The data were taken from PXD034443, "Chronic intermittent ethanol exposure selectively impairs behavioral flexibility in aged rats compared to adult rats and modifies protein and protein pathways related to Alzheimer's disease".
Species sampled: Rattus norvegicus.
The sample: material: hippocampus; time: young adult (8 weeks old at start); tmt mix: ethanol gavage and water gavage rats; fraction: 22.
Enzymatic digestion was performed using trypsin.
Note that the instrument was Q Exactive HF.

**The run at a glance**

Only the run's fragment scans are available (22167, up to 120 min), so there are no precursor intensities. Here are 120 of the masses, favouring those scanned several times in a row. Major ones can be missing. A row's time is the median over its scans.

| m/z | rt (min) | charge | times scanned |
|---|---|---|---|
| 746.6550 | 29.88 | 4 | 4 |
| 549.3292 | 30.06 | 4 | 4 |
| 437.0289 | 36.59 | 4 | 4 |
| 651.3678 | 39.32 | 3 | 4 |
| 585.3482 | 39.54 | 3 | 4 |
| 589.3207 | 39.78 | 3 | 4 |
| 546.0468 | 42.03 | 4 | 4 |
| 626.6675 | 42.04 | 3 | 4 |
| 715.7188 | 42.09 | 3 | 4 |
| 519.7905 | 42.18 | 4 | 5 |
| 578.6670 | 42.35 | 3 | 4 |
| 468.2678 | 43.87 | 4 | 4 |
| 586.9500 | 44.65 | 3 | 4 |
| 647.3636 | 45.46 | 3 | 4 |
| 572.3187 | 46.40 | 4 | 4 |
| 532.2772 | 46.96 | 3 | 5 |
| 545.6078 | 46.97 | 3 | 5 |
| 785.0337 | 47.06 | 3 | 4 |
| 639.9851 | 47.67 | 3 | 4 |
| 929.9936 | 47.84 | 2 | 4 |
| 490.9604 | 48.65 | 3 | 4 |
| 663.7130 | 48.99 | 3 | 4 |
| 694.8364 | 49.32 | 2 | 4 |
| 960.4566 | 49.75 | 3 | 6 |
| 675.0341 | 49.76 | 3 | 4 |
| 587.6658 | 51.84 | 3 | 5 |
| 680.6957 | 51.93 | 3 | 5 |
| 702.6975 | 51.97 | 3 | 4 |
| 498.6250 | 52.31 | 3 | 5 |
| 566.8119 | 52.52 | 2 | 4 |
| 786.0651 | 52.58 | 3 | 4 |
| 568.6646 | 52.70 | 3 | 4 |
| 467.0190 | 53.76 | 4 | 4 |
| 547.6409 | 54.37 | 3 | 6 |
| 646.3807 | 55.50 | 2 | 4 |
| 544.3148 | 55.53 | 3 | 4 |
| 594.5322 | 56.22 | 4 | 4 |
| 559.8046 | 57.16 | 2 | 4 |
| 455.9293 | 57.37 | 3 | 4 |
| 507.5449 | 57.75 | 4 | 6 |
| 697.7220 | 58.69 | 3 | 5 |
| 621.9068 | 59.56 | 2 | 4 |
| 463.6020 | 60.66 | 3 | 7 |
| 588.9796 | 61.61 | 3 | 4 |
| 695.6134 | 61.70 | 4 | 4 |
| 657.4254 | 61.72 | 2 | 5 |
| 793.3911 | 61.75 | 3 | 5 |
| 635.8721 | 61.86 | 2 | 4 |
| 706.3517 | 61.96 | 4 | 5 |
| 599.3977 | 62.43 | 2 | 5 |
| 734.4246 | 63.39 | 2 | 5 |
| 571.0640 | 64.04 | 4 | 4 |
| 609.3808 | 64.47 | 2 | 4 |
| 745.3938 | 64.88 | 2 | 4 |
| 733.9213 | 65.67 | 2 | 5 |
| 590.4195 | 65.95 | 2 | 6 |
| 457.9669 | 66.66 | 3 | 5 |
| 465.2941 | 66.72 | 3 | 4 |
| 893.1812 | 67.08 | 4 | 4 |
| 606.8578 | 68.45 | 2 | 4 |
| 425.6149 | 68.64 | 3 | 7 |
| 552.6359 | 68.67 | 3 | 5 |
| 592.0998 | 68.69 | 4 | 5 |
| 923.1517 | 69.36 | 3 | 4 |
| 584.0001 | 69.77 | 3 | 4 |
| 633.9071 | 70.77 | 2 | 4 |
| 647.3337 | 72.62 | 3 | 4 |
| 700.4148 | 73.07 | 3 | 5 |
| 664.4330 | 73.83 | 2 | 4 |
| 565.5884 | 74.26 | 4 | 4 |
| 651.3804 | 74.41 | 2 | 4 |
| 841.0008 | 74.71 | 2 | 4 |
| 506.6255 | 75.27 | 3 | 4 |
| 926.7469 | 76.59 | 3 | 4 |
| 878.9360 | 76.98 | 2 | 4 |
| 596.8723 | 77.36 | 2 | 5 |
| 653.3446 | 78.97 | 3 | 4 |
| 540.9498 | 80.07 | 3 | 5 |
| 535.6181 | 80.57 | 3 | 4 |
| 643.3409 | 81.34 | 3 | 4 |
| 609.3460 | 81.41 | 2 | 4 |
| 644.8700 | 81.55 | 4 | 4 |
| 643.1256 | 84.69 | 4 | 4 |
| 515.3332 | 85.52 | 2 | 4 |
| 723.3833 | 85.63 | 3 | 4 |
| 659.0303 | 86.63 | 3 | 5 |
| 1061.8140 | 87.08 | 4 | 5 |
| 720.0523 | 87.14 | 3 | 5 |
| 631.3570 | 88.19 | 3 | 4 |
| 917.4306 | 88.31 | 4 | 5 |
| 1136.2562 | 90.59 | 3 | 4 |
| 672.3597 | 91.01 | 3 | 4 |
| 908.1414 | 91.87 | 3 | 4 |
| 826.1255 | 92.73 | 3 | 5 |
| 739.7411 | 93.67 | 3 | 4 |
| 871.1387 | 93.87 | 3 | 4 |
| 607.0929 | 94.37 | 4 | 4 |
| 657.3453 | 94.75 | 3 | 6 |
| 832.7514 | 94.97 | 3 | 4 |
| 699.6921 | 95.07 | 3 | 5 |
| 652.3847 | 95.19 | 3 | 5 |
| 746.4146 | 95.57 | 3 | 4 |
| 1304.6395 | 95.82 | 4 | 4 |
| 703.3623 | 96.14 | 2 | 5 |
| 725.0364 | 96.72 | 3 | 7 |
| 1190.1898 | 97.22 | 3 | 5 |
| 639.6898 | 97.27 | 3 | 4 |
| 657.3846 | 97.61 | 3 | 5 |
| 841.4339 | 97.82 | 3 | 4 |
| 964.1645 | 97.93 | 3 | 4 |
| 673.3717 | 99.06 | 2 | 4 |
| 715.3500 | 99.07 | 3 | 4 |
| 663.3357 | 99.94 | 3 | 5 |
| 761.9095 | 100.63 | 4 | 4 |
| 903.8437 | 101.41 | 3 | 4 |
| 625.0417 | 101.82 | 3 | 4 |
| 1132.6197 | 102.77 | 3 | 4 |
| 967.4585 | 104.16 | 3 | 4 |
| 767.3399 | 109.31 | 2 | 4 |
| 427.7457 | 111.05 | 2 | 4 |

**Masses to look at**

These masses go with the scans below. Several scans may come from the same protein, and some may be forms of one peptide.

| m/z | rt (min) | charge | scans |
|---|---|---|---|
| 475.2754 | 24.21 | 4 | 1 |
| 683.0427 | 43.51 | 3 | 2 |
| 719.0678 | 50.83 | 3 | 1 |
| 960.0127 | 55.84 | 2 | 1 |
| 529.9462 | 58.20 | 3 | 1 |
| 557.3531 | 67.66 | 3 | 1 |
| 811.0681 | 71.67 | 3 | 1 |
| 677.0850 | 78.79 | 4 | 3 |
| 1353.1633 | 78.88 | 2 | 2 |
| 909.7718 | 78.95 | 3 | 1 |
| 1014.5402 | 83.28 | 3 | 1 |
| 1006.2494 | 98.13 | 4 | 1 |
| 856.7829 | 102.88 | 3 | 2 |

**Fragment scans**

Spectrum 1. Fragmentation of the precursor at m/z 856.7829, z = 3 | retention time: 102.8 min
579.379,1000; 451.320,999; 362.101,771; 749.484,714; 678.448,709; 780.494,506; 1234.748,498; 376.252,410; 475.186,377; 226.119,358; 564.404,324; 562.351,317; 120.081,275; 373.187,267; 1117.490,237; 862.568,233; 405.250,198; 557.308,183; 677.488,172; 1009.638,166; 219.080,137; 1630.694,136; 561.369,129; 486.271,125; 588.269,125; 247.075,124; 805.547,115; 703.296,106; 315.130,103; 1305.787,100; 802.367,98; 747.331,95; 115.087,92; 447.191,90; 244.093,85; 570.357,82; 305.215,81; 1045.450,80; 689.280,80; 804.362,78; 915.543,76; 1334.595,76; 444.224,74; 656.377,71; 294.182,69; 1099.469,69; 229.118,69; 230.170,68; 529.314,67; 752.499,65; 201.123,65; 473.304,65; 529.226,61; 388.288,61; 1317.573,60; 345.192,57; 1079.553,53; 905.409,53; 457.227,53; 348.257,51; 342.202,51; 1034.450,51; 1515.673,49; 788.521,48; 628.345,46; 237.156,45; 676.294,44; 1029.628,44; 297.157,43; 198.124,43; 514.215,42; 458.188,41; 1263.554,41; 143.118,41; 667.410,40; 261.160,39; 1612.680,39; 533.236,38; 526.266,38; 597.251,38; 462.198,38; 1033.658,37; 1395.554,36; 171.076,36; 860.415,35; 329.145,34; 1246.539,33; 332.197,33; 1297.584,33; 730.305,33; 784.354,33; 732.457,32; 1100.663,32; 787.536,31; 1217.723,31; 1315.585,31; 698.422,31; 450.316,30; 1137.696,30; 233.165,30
Candidate: DMDLIDVNEAFAPQFLAVQK(tmtpro)
Match probability: 0.99
Other contenders: nothing close
Source protein: 3-ketoacyl-CoA thiolase, mitochondrial (Acaa2, P13437)
Ions assigned:
ion	m/z
y2	579.38
y1	451.32
b3	362.10
y4	749.48
y3	678.45
y8	1234.75
b4	475.19
internal PQ	226.12
y2-NH3	562.35
imm F	120.08
internal PQF	373.19
y5	862.57
internal PQFLA	557.31
y6	1009.64
a2	219.08
y2-H2O	561.37
internal PQFL	486.27
b5	588.27
b2	247.08
b6	703.30
internal NEA	315.13
y9	1305.79
b7	802.37
a4	447.19
internal NE	244.09
cleaved tag	305.22
b9	1045.45
b12	1334.60
internal FAPQ	444.22
internal PQFLAV	656.38
b10-NH3	1099.47
internal DL	229.12
internal DL-CO	201.12
b12-NH3	1317.57
internal DLID	457.23
internal DLI	342.20
internal APQ	297.16
internal PQ-CO	198.12
internal DVNE	458.19
b11	1263.55
internal FL	261.16
internal NEAF	462.20
internal DVN	329.15
b11-NH3	1246.54
internal FLA	332.20
b7-H2O	784.35
y4-NH3	732.46
y8-NH3	1217.72
y7	1137.70
internal FL-CO	233.17

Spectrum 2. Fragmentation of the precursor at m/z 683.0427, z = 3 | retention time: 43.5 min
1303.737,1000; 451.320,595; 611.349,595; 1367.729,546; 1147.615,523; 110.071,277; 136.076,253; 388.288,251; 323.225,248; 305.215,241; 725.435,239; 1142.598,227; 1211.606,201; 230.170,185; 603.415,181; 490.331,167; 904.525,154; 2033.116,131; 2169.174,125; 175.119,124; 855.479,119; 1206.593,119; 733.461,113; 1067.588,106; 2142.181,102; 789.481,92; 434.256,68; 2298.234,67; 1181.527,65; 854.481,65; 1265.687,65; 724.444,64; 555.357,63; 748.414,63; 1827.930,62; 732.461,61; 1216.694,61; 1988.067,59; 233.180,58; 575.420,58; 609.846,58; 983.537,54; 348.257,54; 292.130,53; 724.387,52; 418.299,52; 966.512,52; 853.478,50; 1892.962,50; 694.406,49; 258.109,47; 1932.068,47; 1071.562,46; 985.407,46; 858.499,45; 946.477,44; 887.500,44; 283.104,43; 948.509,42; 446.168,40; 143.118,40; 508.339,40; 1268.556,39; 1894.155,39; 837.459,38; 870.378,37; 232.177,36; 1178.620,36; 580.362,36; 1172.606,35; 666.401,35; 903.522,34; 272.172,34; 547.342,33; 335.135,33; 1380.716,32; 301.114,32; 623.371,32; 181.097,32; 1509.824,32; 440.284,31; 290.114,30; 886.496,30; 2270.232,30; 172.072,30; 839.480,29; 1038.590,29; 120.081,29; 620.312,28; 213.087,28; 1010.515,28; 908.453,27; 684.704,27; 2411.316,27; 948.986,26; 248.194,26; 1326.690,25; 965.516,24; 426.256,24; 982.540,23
Candidate: K(tmtpro)GIEGNYQELC(cam)K(tmtpro)
Match probability: 0.98
Other contenders: nothing close
Source protein: Long-chain-fatty-acid--CoA ligase 6 (Acsl6, P33124)
Ions assigned:
ion	m/z
y1	451.32
y2	611.35
imm Y	136.08
cleaved tag	305.22
b3	603.42
b2	490.33
b5	789.48
b4	732.46
a3	575.42
y4	853.48
internal EGN-H2O	283.10
b6	903.52
internal GNY	335.14
internal EGN	301.11
b6-NH3	886.50

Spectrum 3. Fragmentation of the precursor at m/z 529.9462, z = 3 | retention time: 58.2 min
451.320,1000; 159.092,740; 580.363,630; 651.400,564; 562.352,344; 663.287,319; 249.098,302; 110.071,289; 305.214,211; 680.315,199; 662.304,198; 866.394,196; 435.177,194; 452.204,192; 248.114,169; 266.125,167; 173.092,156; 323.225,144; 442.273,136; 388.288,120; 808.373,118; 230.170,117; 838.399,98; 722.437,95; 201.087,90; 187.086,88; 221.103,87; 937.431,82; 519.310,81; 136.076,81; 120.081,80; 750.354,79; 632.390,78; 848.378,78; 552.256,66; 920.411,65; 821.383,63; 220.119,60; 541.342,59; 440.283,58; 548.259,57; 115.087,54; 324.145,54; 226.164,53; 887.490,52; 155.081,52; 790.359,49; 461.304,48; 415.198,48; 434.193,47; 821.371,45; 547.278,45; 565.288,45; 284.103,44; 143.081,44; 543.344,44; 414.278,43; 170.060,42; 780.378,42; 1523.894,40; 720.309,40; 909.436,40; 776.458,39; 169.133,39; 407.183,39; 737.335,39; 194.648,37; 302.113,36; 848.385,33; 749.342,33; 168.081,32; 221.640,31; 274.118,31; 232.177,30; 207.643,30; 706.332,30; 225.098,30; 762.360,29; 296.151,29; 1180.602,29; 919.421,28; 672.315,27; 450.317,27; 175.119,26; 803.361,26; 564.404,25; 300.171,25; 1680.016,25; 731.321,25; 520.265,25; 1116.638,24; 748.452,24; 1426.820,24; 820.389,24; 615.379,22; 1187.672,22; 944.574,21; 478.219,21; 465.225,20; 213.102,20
Candidate: QHWLDWAAEK(tmtpro)
Match probability: 0.99
Other contenders: nothing close
Source protein: Solute carrier family 15 member 2 (Slc15a2, Q63424)
Ions assigned:
ion	m/z
y1	451.32
imm W	159.09
y2	580.36
y3	651.40
y2-H2O	562.35
b5-NH3	663.29
b2-NH3	249.10
imm H	110.07
cleaved tag	305.21
b5	680.32
b5-H2O	662.30
b6	866.39
b3-NH3	435.18
b3	452.20
b2-H2O	248.11
b2	266.13
internal AE-CO	173.09
a6	838.40
y4	722.44
internal AE	201.09
b7	937.43
internal HWLD	552.26
b7-NH3	920.41
b4-NH3	548.26
internal AA-CO	115.09
internal HW	324.15
y1^2	226.16
internal WLD	415.20
b3-H2O	434.19
b4-H2O	547.28
b4	565.29
internal AA	143.08
a7	909.44
internal DW	302.11
b6-H2O	848.39
internal DW-CO	274.12
internal HW-CO	296.15
b7-H2O	919.42
internal WL	300.17

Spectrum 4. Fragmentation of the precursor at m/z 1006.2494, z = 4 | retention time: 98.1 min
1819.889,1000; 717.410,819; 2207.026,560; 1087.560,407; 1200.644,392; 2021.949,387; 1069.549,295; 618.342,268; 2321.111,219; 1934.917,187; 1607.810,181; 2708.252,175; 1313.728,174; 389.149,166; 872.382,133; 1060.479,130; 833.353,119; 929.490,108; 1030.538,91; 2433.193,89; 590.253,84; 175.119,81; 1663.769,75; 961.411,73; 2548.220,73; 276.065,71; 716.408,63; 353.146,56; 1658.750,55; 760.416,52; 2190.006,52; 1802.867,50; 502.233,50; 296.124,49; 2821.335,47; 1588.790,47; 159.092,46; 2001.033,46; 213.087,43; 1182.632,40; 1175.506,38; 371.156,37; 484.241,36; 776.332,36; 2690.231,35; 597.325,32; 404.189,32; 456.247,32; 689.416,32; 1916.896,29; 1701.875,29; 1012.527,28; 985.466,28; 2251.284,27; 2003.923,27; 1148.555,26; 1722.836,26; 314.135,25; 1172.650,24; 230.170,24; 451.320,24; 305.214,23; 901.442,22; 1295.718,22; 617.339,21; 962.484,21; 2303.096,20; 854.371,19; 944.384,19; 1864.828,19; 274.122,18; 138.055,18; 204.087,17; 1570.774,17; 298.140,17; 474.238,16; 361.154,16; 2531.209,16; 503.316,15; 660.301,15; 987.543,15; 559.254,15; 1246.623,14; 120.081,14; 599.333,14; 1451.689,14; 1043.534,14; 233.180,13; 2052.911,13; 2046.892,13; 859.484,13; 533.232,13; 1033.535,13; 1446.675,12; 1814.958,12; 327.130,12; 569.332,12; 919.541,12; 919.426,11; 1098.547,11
Candidate: (tmtpro)-PTDVPDTGLLC(cam)DLLWSDPDK(tmtpro)DVQGWGENDR
Match probability: 0.99
Other contenders: nothing close
Source protein: Serine/threonine-protein phosphatase PP1-beta catalytic subunit (Ppp1cb, P62142)
Ions assigned:
ion	m/z
y13	1819.89
b4	717.41
b8	1087.56
b9	1200.64
y15	2021.95
b8-H2O	1069.55
b3	618.34
y17	2321.11
y14	1934.92
y11	1607.81
b10	1313.73
internal LC(cam)D	389.15
y9	1060.48
y7	833.35
b6	929.49
b7	1030.54
y5	590.25
y1	175.12
y8	961.41
internal C(cam)D	276.07
internal DPDK(tmtpro)	760.42
y16-H2O	2190.01
y13-NH3	1802.87
internal LLC(cam)D	502.23
internal PDT-H2O	296.12
b12	1588.79
imm W	159.09
b15	2001.03
internal PD	213.09
b9-H2O	1182.63
y10	1175.51
internal PDTG	371.16
internal PDTGL	484.24
y6	776.33
internal PDTGLL	597.33
y3	404.19
a4	689.42
y14-H2O	1916.90
b13	1701.88
b7-H2O	1012.53
y15-H2O	2003.92
y12	1722.84
internal PDT	314.14
a9	1172.65
cleaved tag	305.21
y13-H2O^2	901.44
b10-H2O	1295.72
y17-H2O	2303.10
y8-NH3	944.38
internal LC(cam)	274.12
b12-H2O	1570.77
y19-H2O	2531.21
b2	503.32
internal PDK(tmtpro)DVQ	987.54
internal PDK(tmtpro)DV	859.48
y4	533.23
b14	1814.96

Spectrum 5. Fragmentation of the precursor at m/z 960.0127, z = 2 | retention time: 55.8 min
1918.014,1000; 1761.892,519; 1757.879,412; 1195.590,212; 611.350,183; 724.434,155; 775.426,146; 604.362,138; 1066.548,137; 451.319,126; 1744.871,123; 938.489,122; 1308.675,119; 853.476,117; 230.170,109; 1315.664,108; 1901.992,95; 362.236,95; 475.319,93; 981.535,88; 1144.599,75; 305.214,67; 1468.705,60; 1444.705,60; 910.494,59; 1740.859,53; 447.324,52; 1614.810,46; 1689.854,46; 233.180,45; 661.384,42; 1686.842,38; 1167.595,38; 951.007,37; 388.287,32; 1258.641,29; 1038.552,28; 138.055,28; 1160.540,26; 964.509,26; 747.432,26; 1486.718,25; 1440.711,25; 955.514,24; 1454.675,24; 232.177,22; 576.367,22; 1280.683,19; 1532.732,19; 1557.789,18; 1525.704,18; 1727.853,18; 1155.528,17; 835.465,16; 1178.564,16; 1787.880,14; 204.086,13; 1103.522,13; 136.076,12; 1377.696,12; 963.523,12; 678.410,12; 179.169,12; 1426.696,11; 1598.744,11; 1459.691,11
Compared with scan 2, the neutral mass is about 128.10 Da lighter. Recurring here: that scan's y1, y2 and y4. Moved by the same mass: that scan's b2 to 362.24 (b1 here), b3 to 475.32 (b2 here), b4 to 604.36 (b3 here), b5 to 661.38 (b4 here), b6 to 775.43 (b5 here).
Candidate: (tmtpro)-GIEGNYQELC(cam)K(tmtpro)
Match probability: 0.99
Other contenders: nothing close
Source protein: Long-chain-fatty-acid--CoA ligase 6 (Acsl6, P33124)
Ions assigned:
ion	m/z
b8	1195.59
y2	611.35
y3	724.43
b5	775.43
b3	604.36
b7	1066.55
y1	451.32
b6	938.49
b9	1308.68
y4	853.48
y8	1315.66
b1	362.24
b2	475.32
y5	981.54
y6	1144.60
cleaved tag	305.21
b10	1468.71
y9	1444.71
a6	910.49
a2	447.32
b4	661.38
a8	1167.60
parent-H2O^2	951.01
y7	1258.64
a7	1038.55
y5-NH3	964.51
a5	747.43
a10	1440.71
a3	576.37
a9	1280.68
y10	1557.79
y4-H2O	835.47
b8-NH3	1178.56
imm Y	136.08
y5-H2O	963.52
y9-H2O	1426.70

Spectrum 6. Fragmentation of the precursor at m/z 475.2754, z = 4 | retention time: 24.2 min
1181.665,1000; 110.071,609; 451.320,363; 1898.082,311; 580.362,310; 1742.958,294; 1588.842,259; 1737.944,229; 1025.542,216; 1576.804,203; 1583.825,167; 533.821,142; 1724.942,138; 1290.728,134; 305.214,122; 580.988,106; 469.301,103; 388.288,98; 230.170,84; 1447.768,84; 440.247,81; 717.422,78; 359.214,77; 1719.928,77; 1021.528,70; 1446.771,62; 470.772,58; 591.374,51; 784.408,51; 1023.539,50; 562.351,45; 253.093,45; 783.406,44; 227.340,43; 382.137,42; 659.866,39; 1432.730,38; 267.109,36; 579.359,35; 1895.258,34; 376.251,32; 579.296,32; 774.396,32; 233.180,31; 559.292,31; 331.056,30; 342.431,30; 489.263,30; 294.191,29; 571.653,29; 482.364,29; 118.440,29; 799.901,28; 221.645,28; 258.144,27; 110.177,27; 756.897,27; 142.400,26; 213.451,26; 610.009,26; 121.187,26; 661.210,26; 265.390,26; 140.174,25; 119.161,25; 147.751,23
Candidate: (tmtpro)-AK(tmtpro)EEDHEK(tmtpro)
Match probability: 0.99
Other contenders: nothing close
Source protein: Calpastatin (Cast, P27321)
Ions assigned:
ion	m/z
b5	1181.67
imm H	110.07
y1	451.32
parent	1898.08
y2	580.36
b4^2	533.82
cleaved tag	305.21
b3^2	469.30
b7	1447.77
b6^3	440.25
y3	717.42
y3^2	359.21
parent-H2O^4	470.77
y2-H2O	562.35
internal DH	253.09
internal EDH	382.14
b6^2	659.87
internal HE	267.11
b1	376.25

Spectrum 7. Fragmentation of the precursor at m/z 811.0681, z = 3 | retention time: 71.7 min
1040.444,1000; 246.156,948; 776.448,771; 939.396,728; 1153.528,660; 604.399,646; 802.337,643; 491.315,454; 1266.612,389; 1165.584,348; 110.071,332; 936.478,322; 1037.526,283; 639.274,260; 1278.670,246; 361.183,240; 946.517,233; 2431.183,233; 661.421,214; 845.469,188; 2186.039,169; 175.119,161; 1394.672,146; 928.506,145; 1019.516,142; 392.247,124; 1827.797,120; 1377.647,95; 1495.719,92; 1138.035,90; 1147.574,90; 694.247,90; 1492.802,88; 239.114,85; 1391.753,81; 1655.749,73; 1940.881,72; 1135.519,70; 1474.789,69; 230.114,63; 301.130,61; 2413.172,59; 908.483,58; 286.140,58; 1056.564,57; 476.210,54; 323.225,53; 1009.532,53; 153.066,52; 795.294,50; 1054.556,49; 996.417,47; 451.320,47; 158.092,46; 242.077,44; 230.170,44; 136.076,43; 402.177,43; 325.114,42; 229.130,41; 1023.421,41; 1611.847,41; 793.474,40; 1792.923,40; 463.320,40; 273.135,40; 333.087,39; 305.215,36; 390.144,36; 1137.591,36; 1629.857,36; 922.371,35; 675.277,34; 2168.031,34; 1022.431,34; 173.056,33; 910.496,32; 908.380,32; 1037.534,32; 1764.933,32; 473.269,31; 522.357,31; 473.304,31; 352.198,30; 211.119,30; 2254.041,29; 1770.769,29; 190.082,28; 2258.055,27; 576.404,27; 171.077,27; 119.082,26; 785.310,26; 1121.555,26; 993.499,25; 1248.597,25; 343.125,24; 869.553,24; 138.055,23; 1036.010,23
Candidate: (tmtpro)-SVIGDC(cam)TQLLTHYYDDAR
Match probability: 0.99
Other contenders: nothing close
Source protein: Long-chain-fatty-acid--CoA ligase 6 (Acsl6, P33124)
Ions assigned:
ion	m/z
y8	1040.44
y2	246.16
b5	776.45
y7	939.40
y9	1153.53
b3	604.40
y6	802.34
b2	491.32
y10	1266.61
b8	1165.58
imm H	110.07
b6	936.48
b7	1037.53
y5	639.27
b9	1278.67
y3	361.18
parent	2431.18
b4	661.42
b16	2186.04
y1	175.12
y11	1394.67
b7-H2O	1019.52
b1	392.25
y15	1827.80
y11-NH3	1377.65
y12	1495.72
b8-H2O	1147.57
b11	1492.80
internal TH	239.11
b10	1391.75
y13	1655.75
y16	1940.88
y9-H2O	1135.52
b11-H2O	1474.79
internal TQ	230.11
internal HY	301.13
a6	908.48
internal IGD	286.14
y4	476.21
a7	1009.53
y1-NH3	158.09
imm Y	136.08
internal THY	402.18
y2-NH3	229.13
y8-NH3	1023.42
b12-H2O	1611.85
b13	1792.92
a2	463.32
internal HY-CO	273.14
internal GDC(cam)	333.09
cleaved tag	305.22
internal C(cam)TQ	390.14
a8	1137.59
b12	1629.86
y7-NH3	922.37
b16-H2O	2168.03
y8-H2O	1022.43
internal GD	173.06
a13	1764.93
b2-H2O	473.30
internal LTH	352.20
internal TH-CO	211.12
y14	1770.77
a3	576.40
y6-NH3	785.31
y10-H2O	1248.60
b15^2	1036.01

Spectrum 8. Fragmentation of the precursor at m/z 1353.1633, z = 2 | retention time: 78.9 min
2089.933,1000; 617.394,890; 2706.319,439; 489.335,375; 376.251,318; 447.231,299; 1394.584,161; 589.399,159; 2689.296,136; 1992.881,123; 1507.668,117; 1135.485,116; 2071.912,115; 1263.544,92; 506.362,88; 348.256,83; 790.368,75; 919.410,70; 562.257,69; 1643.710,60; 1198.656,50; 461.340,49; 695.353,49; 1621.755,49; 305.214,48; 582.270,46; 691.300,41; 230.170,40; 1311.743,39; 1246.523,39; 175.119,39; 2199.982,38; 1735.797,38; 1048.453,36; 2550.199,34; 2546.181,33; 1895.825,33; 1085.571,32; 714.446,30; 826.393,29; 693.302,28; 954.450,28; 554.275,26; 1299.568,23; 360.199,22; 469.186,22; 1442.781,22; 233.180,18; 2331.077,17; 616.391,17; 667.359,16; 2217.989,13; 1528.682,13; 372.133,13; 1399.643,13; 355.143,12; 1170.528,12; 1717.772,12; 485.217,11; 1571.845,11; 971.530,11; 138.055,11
Candidate: (tmtpro)-ALQPPC(cam)NLLMQSEEVEDSGGAR
Match probability: 0.99
Other contenders: nothing close
Source protein: Long-chain-fatty-acid--CoA ligase 6 (Acsl6, P33124)
Ions assigned:
ion	m/z
b3	617.39
b2	489.34
b1	376.25
y5	447.23
y13	1394.58
a3	589.40
y14	1507.67
y11	1135.49
y19-NH3	2071.91
y12	1263.54
a1	348.26
y8	790.37
y9	919.41
y6	562.26
b8	1198.66
a2	461.34
internal PPC(cam)NLL	695.35
cleaved tag	305.21
internal PPC(cam)NL	582.27
y7	691.30
b9	1311.74
y12-NH3	1246.52
y1	175.12
y10	1048.45
b7	1085.57
b4	714.45
y4	360.20
internal PPC(cam)N	469.19
b10	1442.78
internal PC(cam)N	372.13
internal PPC(cam)	355.14
y16-NH3	1717.77
internal PC(cam)NL	485.22
b6	971.53

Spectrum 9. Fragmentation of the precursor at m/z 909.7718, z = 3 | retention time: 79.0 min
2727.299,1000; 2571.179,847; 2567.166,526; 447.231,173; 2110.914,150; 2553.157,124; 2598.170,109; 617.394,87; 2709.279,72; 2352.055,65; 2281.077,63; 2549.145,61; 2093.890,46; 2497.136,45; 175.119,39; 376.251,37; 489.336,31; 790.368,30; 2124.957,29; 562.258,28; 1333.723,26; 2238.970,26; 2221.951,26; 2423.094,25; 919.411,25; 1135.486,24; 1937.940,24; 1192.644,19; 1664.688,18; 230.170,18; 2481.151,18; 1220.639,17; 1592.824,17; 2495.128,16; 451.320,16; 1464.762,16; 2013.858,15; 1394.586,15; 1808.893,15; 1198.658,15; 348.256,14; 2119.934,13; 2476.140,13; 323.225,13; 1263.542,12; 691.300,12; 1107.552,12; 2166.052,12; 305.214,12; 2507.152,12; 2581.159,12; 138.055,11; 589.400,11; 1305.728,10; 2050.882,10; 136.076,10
Candidate: no peptide assigned

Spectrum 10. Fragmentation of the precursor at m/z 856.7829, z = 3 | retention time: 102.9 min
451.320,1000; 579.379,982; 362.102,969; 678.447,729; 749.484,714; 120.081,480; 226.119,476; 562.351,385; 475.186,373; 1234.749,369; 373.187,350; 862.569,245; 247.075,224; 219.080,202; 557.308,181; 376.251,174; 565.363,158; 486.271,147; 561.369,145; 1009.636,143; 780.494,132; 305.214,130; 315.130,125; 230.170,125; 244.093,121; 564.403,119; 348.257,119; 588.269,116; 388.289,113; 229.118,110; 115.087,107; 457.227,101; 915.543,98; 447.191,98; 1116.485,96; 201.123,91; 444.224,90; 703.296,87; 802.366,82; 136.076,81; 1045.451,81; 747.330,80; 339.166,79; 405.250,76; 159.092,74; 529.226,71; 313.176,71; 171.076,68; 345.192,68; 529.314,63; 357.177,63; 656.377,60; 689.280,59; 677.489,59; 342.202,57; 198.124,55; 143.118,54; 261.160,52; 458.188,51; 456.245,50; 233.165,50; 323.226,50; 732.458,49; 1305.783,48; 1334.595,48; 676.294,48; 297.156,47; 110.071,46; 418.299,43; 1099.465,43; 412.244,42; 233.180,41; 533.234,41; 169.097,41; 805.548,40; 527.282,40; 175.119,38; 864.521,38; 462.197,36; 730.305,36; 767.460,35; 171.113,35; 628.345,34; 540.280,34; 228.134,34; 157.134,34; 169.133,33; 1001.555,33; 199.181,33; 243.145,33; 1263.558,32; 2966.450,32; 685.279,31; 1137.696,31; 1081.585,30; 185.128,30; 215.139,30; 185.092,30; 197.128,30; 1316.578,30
Same precursor as scan 1 and at about the same time. Recurring here: scan 1's y2, y3, y4, y5, y6, y7, y8 and y9.
Candidate: DMDLIDVNEAFAPQFLAVQK(tmtpro)
Match probability: 0.99
Other contenders: nothing close
Source protein: 3-ketoacyl-CoA thiolase, mitochondrial (Acaa2, P13437)
Ions assigned:
ion	m/z
y1	451.32
y2	579.38
b3	362.10
y3	678.45
y4	749.48
imm F	120.08
internal PQ	226.12
y2-NH3	562.35
b4	475.19
y8	1234.75
internal PQF	373.19
y5	862.57
b2	247.08
a2	219.08
internal PQFLA	557.31
internal PQFL	486.27
y2-H2O	561.37
y6	1009.64
cleaved tag	305.21
internal NEA	315.13
internal NE	244.09
b5	588.27
internal DL	229.12
internal DLID	457.23
a4	447.19
b10	1116.49
internal DL-CO	201.12
internal FAPQ	444.22
b6	703.30
b7	802.37
b9	1045.45
internal PQFLAV	656.38
internal DLI	342.20
internal PQ-CO	198.12
internal AV-CO	143.12
internal FL	261.16
internal DVNE	458.19
internal FL-CO	233.17
y4-NH3	732.46
y9	1305.78
b12	1334.60
internal APQ	297.16
b10-NH3	1099.47
internal AP	169.10
internal NEAF	462.20
internal AV	171.11
internal VQ	228.13
internal LA-CO	157.13
b11	1263.56
y7	1137.70
internal LA	185.13
b12-H2O	1316.58

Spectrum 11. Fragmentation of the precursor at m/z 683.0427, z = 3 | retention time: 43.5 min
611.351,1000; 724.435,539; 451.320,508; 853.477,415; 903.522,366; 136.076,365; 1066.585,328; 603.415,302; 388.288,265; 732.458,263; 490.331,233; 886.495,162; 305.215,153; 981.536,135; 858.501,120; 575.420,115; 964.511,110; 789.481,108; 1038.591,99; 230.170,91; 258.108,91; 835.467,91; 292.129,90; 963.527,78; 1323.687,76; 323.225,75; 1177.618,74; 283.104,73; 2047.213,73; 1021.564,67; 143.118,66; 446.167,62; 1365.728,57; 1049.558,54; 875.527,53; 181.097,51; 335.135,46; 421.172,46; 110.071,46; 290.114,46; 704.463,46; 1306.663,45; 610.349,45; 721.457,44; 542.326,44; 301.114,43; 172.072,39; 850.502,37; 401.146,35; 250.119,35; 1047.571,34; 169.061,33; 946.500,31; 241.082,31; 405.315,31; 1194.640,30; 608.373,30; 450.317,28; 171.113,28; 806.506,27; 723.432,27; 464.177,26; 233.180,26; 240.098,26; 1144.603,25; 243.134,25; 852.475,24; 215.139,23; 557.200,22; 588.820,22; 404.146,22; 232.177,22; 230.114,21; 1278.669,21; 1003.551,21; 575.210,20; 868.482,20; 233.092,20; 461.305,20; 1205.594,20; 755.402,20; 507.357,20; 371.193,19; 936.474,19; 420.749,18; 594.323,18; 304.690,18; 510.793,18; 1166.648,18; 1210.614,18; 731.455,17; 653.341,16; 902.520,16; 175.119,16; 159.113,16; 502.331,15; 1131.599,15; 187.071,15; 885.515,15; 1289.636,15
Same precursor as scan 2 and at about the same time. Recurring here: that scan's b2, b3, b4, b5, b6, y1, y2 and y4.
Candidate: K(tmtpro)GIEGNYQELC(cam)K(tmtpro)
Match probability: 0.80
Other contenders: (tmtpro)-KGIEGNYQELC(cam)K(tmtpro) (0.20)
The fragments leave the site open.
Source protein: Long-chain-fatty-acid--CoA ligase 6 (Acsl6, P33124)
Ions assigned under the best match:
ion	m/z
y2	611.35
y3	724.44
y1	451.32
y4	853.48
b6	903.52
imm Y	136.08
b7	1066.59
b3	603.42
b4	732.46
b2	490.33
b6-NH3	886.50
cleaved tag	305.22
y5	981.54
a3	575.42
y5-NH3	964.51
b5	789.48
a7	1038.59
internal QE	258.11
y4-H2O	835.47
internal YQ	292.13
y5-H2O	963.53
b9	1323.69
b8-NH3	1177.62
internal EGN-H2O	283.10
internal GI-CO	143.12
b7-NH3	1049.56
a6	875.53
internal GNY	335.14
internal YQE	421.17
a4	704.46
b9-NH3	1306.66
internal EGN	301.11
internal GN	172.07
internal EG-H2O	169.06
a1	405.32
b8	1194.64
internal GI	171.11
internal EGNY	464.18
internal QE-H2O	240.10
y6	1144.60
internal IE	243.13
internal IE-CO	215.14
b8-H2O^2	588.82
internal QE-CO	230.11
internal QEL	371.19
y2-NH3	594.32
a8	1166.65
b9-H2O^2	653.34
internal EG	187.07
b6-H2O	885.52

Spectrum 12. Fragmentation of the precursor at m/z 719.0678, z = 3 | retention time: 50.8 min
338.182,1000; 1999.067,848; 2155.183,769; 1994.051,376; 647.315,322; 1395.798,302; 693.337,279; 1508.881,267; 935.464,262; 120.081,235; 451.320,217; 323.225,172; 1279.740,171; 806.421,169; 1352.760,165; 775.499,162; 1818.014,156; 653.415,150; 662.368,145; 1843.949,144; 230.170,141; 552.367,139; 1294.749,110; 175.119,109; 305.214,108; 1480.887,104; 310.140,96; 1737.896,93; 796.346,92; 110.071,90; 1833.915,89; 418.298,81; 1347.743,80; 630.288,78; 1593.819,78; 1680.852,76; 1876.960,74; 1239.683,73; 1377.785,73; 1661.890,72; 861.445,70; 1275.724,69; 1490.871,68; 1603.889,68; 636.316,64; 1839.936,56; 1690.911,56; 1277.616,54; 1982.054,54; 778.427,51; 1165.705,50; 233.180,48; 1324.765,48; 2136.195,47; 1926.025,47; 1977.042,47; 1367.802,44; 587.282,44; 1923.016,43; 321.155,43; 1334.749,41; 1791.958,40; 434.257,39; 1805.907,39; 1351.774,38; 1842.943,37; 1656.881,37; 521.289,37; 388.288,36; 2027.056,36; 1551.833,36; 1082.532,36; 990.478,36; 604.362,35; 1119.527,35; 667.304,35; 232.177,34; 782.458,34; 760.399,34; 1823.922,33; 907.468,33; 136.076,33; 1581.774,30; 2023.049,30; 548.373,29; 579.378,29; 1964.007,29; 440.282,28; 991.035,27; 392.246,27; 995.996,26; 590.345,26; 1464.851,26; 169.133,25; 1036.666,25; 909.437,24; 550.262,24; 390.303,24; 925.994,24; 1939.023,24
Candidate: (tmtpro)-LGEK(tmtpro)EETIPPDYR
Match probability: 0.99
Other contenders: nothing close
Source protein: Calpastatin (Cast, P27321)
Ions assigned:
ion	m/z
y2	338.18
parent	2155.18
y5	647.32
b7	1395.80
b8	1508.88
b11	1818.01
b6	1294.75
y1	175.12
cleaved tag	305.21
a8	1480.89
internal PPD	310.14
y12	1737.90
b1	418.30
y5-NH3	630.29
b7-H2O	1377.79
y7	861.45
b8-H2O	1490.87
b5	1165.71
a7	1367.80
y2-NH3	321.16
y10	1551.83
b3	604.36
y9	1119.53
y6	760.40
imm Y	136.08
b12^2	991.04
b4	1036.67
y4	550.26
a1	390.30

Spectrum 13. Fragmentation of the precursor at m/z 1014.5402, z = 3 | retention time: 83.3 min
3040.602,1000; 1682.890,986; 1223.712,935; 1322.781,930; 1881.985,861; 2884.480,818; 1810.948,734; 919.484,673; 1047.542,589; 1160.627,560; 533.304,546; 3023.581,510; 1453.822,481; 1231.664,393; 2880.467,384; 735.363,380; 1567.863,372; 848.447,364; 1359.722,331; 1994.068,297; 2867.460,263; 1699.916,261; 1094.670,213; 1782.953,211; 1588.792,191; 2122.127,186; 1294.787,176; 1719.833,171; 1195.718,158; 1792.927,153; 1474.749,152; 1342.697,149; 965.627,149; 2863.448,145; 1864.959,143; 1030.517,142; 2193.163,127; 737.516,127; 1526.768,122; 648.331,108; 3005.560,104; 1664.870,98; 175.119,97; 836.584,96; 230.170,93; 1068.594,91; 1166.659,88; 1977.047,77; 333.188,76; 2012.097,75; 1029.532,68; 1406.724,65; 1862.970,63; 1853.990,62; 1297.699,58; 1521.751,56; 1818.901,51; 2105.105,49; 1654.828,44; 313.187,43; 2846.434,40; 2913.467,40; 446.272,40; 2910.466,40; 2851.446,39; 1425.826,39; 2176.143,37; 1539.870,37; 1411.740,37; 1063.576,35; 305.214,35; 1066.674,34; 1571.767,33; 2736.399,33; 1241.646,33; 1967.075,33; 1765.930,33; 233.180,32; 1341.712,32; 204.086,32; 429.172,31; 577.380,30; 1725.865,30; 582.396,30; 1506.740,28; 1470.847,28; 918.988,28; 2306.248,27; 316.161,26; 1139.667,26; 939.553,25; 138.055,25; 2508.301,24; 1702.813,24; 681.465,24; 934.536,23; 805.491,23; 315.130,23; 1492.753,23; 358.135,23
Candidate: (tmtpro)-K(tmtpro)VEEEVMNDQALQALSDSLGTR
Match probability: 0.99
Other contenders: nothing close
Source protein: Calpastatin (Cast, P27321)
Ions assigned:
ion	m/z
b9	1682.89
b5	1223.71
b6	1322.78
b11	1881.99
b10	1810.95
y9	919.48
y10	1047.54
y11	1160.63
y5	533.30
b7	1453.82
y12	1231.66
y7	735.36
b8	1567.86
y8	848.45
y13	1359.72
b4	1094.67
a10	1782.95
y15	1588.79
a6	1294.79
y16	1719.83
a5	1195.72
b10-H2O	1792.93
y14	1474.75
y13-NH3	1342.70
b3	965.63
b11-NH3	1864.96
y10-NH3	1030.52
b1	737.52
y6	648.33
b9-H2O	1664.87
y1	175.12
b2	836.58
b12-H2O	1977.05
y3	333.19
y10-H2O	1029.53
a11	1853.99
y17	1818.90
b13-H2O	2105.11
internal QAL	313.19
y4	446.27
a7	1425.83
b14-H2O	2176.14
a8	1539.87
cleaved tag	305.21
a4	1066.67
y15-NH3	1571.77
y13-H2O	1341.71
internal NDQA	429.17
y3-NH3	316.16
y16-NH3	1702.81
internal DQA	315.13
internal NDQ	358.14

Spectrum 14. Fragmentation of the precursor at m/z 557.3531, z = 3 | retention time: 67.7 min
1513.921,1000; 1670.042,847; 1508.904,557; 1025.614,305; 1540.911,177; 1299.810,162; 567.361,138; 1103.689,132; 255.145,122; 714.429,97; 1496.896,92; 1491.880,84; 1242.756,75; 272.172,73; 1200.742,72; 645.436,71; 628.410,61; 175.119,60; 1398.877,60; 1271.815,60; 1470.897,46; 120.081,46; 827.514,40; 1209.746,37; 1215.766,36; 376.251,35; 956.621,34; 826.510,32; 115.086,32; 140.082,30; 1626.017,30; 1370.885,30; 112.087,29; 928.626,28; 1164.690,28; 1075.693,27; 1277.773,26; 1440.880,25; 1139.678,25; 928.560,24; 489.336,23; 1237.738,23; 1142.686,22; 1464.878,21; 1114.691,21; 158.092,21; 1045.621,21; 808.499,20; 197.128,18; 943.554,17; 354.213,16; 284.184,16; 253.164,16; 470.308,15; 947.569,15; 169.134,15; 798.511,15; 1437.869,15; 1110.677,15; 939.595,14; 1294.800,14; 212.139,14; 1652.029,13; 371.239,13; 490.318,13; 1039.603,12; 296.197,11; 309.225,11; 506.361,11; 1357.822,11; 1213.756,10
Candidate: (tmtpro)-ALRPTIFPVVPR
Match probability: 0.99
Other contenders: nothing close
Source protein: Long-chain-fatty-acid--CoA ligase 6 (Acsl6, P33124)
Ions assigned:
ion	m/z
parent	1670.04
y9	1025.61
b9	1299.81
y5	567.36
b7	1103.69
y2-NH3	255.15
y6	714.43
y2	272.17
b8	1200.74
b3	645.44
b3-NH3	628.41
y1	175.12
b10	1398.88
a9	1271.82
imm F	120.08
y7	827.51
b1	376.25
b6	956.62
b5-NH3	826.51
a10	1370.89
imm R-NH3	112.09
a6	928.63
y10-NH3	1164.69
a7	1075.69
y11-NH3	1277.77
y8	928.56
b2	489.34
y1-NH3	158.09
y3-NH3	354.21
y5^2	284.18
y4	470.31
b6-NH3	939.60
y11	1294.80
y3	371.24
internal PVV	296.20

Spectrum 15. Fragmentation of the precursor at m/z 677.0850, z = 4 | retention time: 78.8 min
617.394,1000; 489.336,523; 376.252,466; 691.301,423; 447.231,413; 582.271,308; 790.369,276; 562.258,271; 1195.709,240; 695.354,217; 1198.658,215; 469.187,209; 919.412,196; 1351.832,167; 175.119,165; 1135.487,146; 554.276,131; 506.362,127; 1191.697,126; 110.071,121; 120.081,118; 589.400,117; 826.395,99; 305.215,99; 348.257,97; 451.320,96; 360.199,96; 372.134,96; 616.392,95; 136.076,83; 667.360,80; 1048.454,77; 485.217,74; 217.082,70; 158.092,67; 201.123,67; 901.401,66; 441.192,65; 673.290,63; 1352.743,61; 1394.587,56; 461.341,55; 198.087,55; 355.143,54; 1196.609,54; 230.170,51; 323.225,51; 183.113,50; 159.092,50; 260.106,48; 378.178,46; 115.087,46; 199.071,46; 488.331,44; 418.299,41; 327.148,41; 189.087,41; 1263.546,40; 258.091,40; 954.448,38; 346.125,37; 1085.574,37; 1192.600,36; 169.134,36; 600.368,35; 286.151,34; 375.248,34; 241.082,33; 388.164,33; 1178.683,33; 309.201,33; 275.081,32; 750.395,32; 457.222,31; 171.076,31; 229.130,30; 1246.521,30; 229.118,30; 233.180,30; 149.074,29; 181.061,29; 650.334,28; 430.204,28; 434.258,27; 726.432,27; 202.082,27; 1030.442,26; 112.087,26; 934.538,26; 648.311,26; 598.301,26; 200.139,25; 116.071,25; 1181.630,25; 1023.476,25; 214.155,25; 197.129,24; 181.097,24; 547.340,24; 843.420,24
Same neutral mass as scan 8, in a different charge state and at about the same time. Shared peaks include that scan's y6, y7, y8, y9, y10, y11, y12 and y13.
Candidate: (tmtpro)-ALQPPC(cam)NLLMQSEEVEDSGGAR
Match probability: 0.99
Other contenders: nothing close
Source protein: Long-chain-fatty-acid--CoA ligase 6 (Acsl6, P33124)
Ions assigned:
ion	m/z
b3	617.39
b2	489.34
b1	376.25
y7	691.30
y5	447.23
internal PPC(cam)NL	582.27
y8	790.37
y6	562.26
internal PPC(cam)NLL	695.35
b8	1198.66
internal PPC(cam)N	469.19
y9	919.41
y1	175.12
y11	1135.49
a3	589.40
cleaved tag	305.22
a1	348.26
y4	360.20
internal PC(cam)N	372.13
y10	1048.45
internal PC(cam)NL	485.22
internal SE	217.08
y1-NH3	158.09
internal EV-CO	201.12
y9-H2O	901.40
y7-H2O	673.29
y13	1394.59
a2	461.34
internal PPC(cam)	355.14
internal MQ	260.11
internal SE-H2O	199.07
internal SE-CO	189.09
y12	1263.55
internal PC(cam)	258.09
internal SEE	346.13
b7	1085.57
b3-NH3	600.37
y3-NH3	286.15
internal C(cam)NL	388.16
internal C(cam)N	275.08
y2-NH3	229.13
y12-NH3	1246.52
internal EV	229.12
y5-NH3	430.20
internal SGG	202.08
y10-H2O	1030.44
imm R-NH3	112.09
internal PC(cam)NLL	598.30
b8-NH3	1181.63

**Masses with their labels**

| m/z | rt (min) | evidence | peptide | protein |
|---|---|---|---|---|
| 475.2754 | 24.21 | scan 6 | (tmtpro)-AK(tmtpro)EEDHEK(tmtpro) | Cast |
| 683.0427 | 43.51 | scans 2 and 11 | K(tmtpro)GIEGNYQELC(cam)K(tmtpro) | Acsl6 |
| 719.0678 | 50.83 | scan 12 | (tmtpro)-LGEK(tmtpro)EETIPPDYR | Cast |
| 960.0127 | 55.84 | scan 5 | (tmtpro)-GIEGNYQELC(cam)K(tmtpro) | Acsl6 |
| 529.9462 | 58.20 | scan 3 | QHWLDWAAEK(tmtpro) | Slc15a2 |
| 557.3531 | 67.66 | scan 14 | (tmtpro)-ALRPTIFPVVPR | Acsl6 |
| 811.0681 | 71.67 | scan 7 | (tmtpro)-SVIGDC(cam)TQLLTHYYDDAR | Acsl6 |
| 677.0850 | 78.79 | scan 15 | (tmtpro)-ALQPPC(cam)NLLMQSEEVEDSGGAR | Acsl6 |
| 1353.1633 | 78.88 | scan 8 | (tmtpro)-ALQPPC(cam)NLLMQSEEVEDSGGAR | Acsl6 |
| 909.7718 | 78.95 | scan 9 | unassigned | - |
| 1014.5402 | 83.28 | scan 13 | (tmtpro)-K(tmtpro)VEEEVMNDQALQALSDSLGTR | Cast |
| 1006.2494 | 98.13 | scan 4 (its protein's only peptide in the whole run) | (tmtpro)-PTDVPDTGLLC(cam)DLLWSDPDK(tmtpro)DVQGWGENDR | Ppp1cb (rests on one peptide) |
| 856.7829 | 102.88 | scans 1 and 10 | DMDLIDVNEAFAPQFLAVQK(tmtpro) | Acaa2 |

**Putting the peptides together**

- Scans 2, 5, 7, 8, 11, 14 and 15: 5 peptides of Long-chain-fatty-acid--CoA ligase 6 (Acsl6, P33124). These scans cover residues 50-71, 73-90, 357-368 and 615-626 of its 697 residues.
- Scans 6, 12 and 13: 3 peptides of Calpastatin (Cast, P27321). These scans cover residues 317-338 and 467-487 of its 713 residues.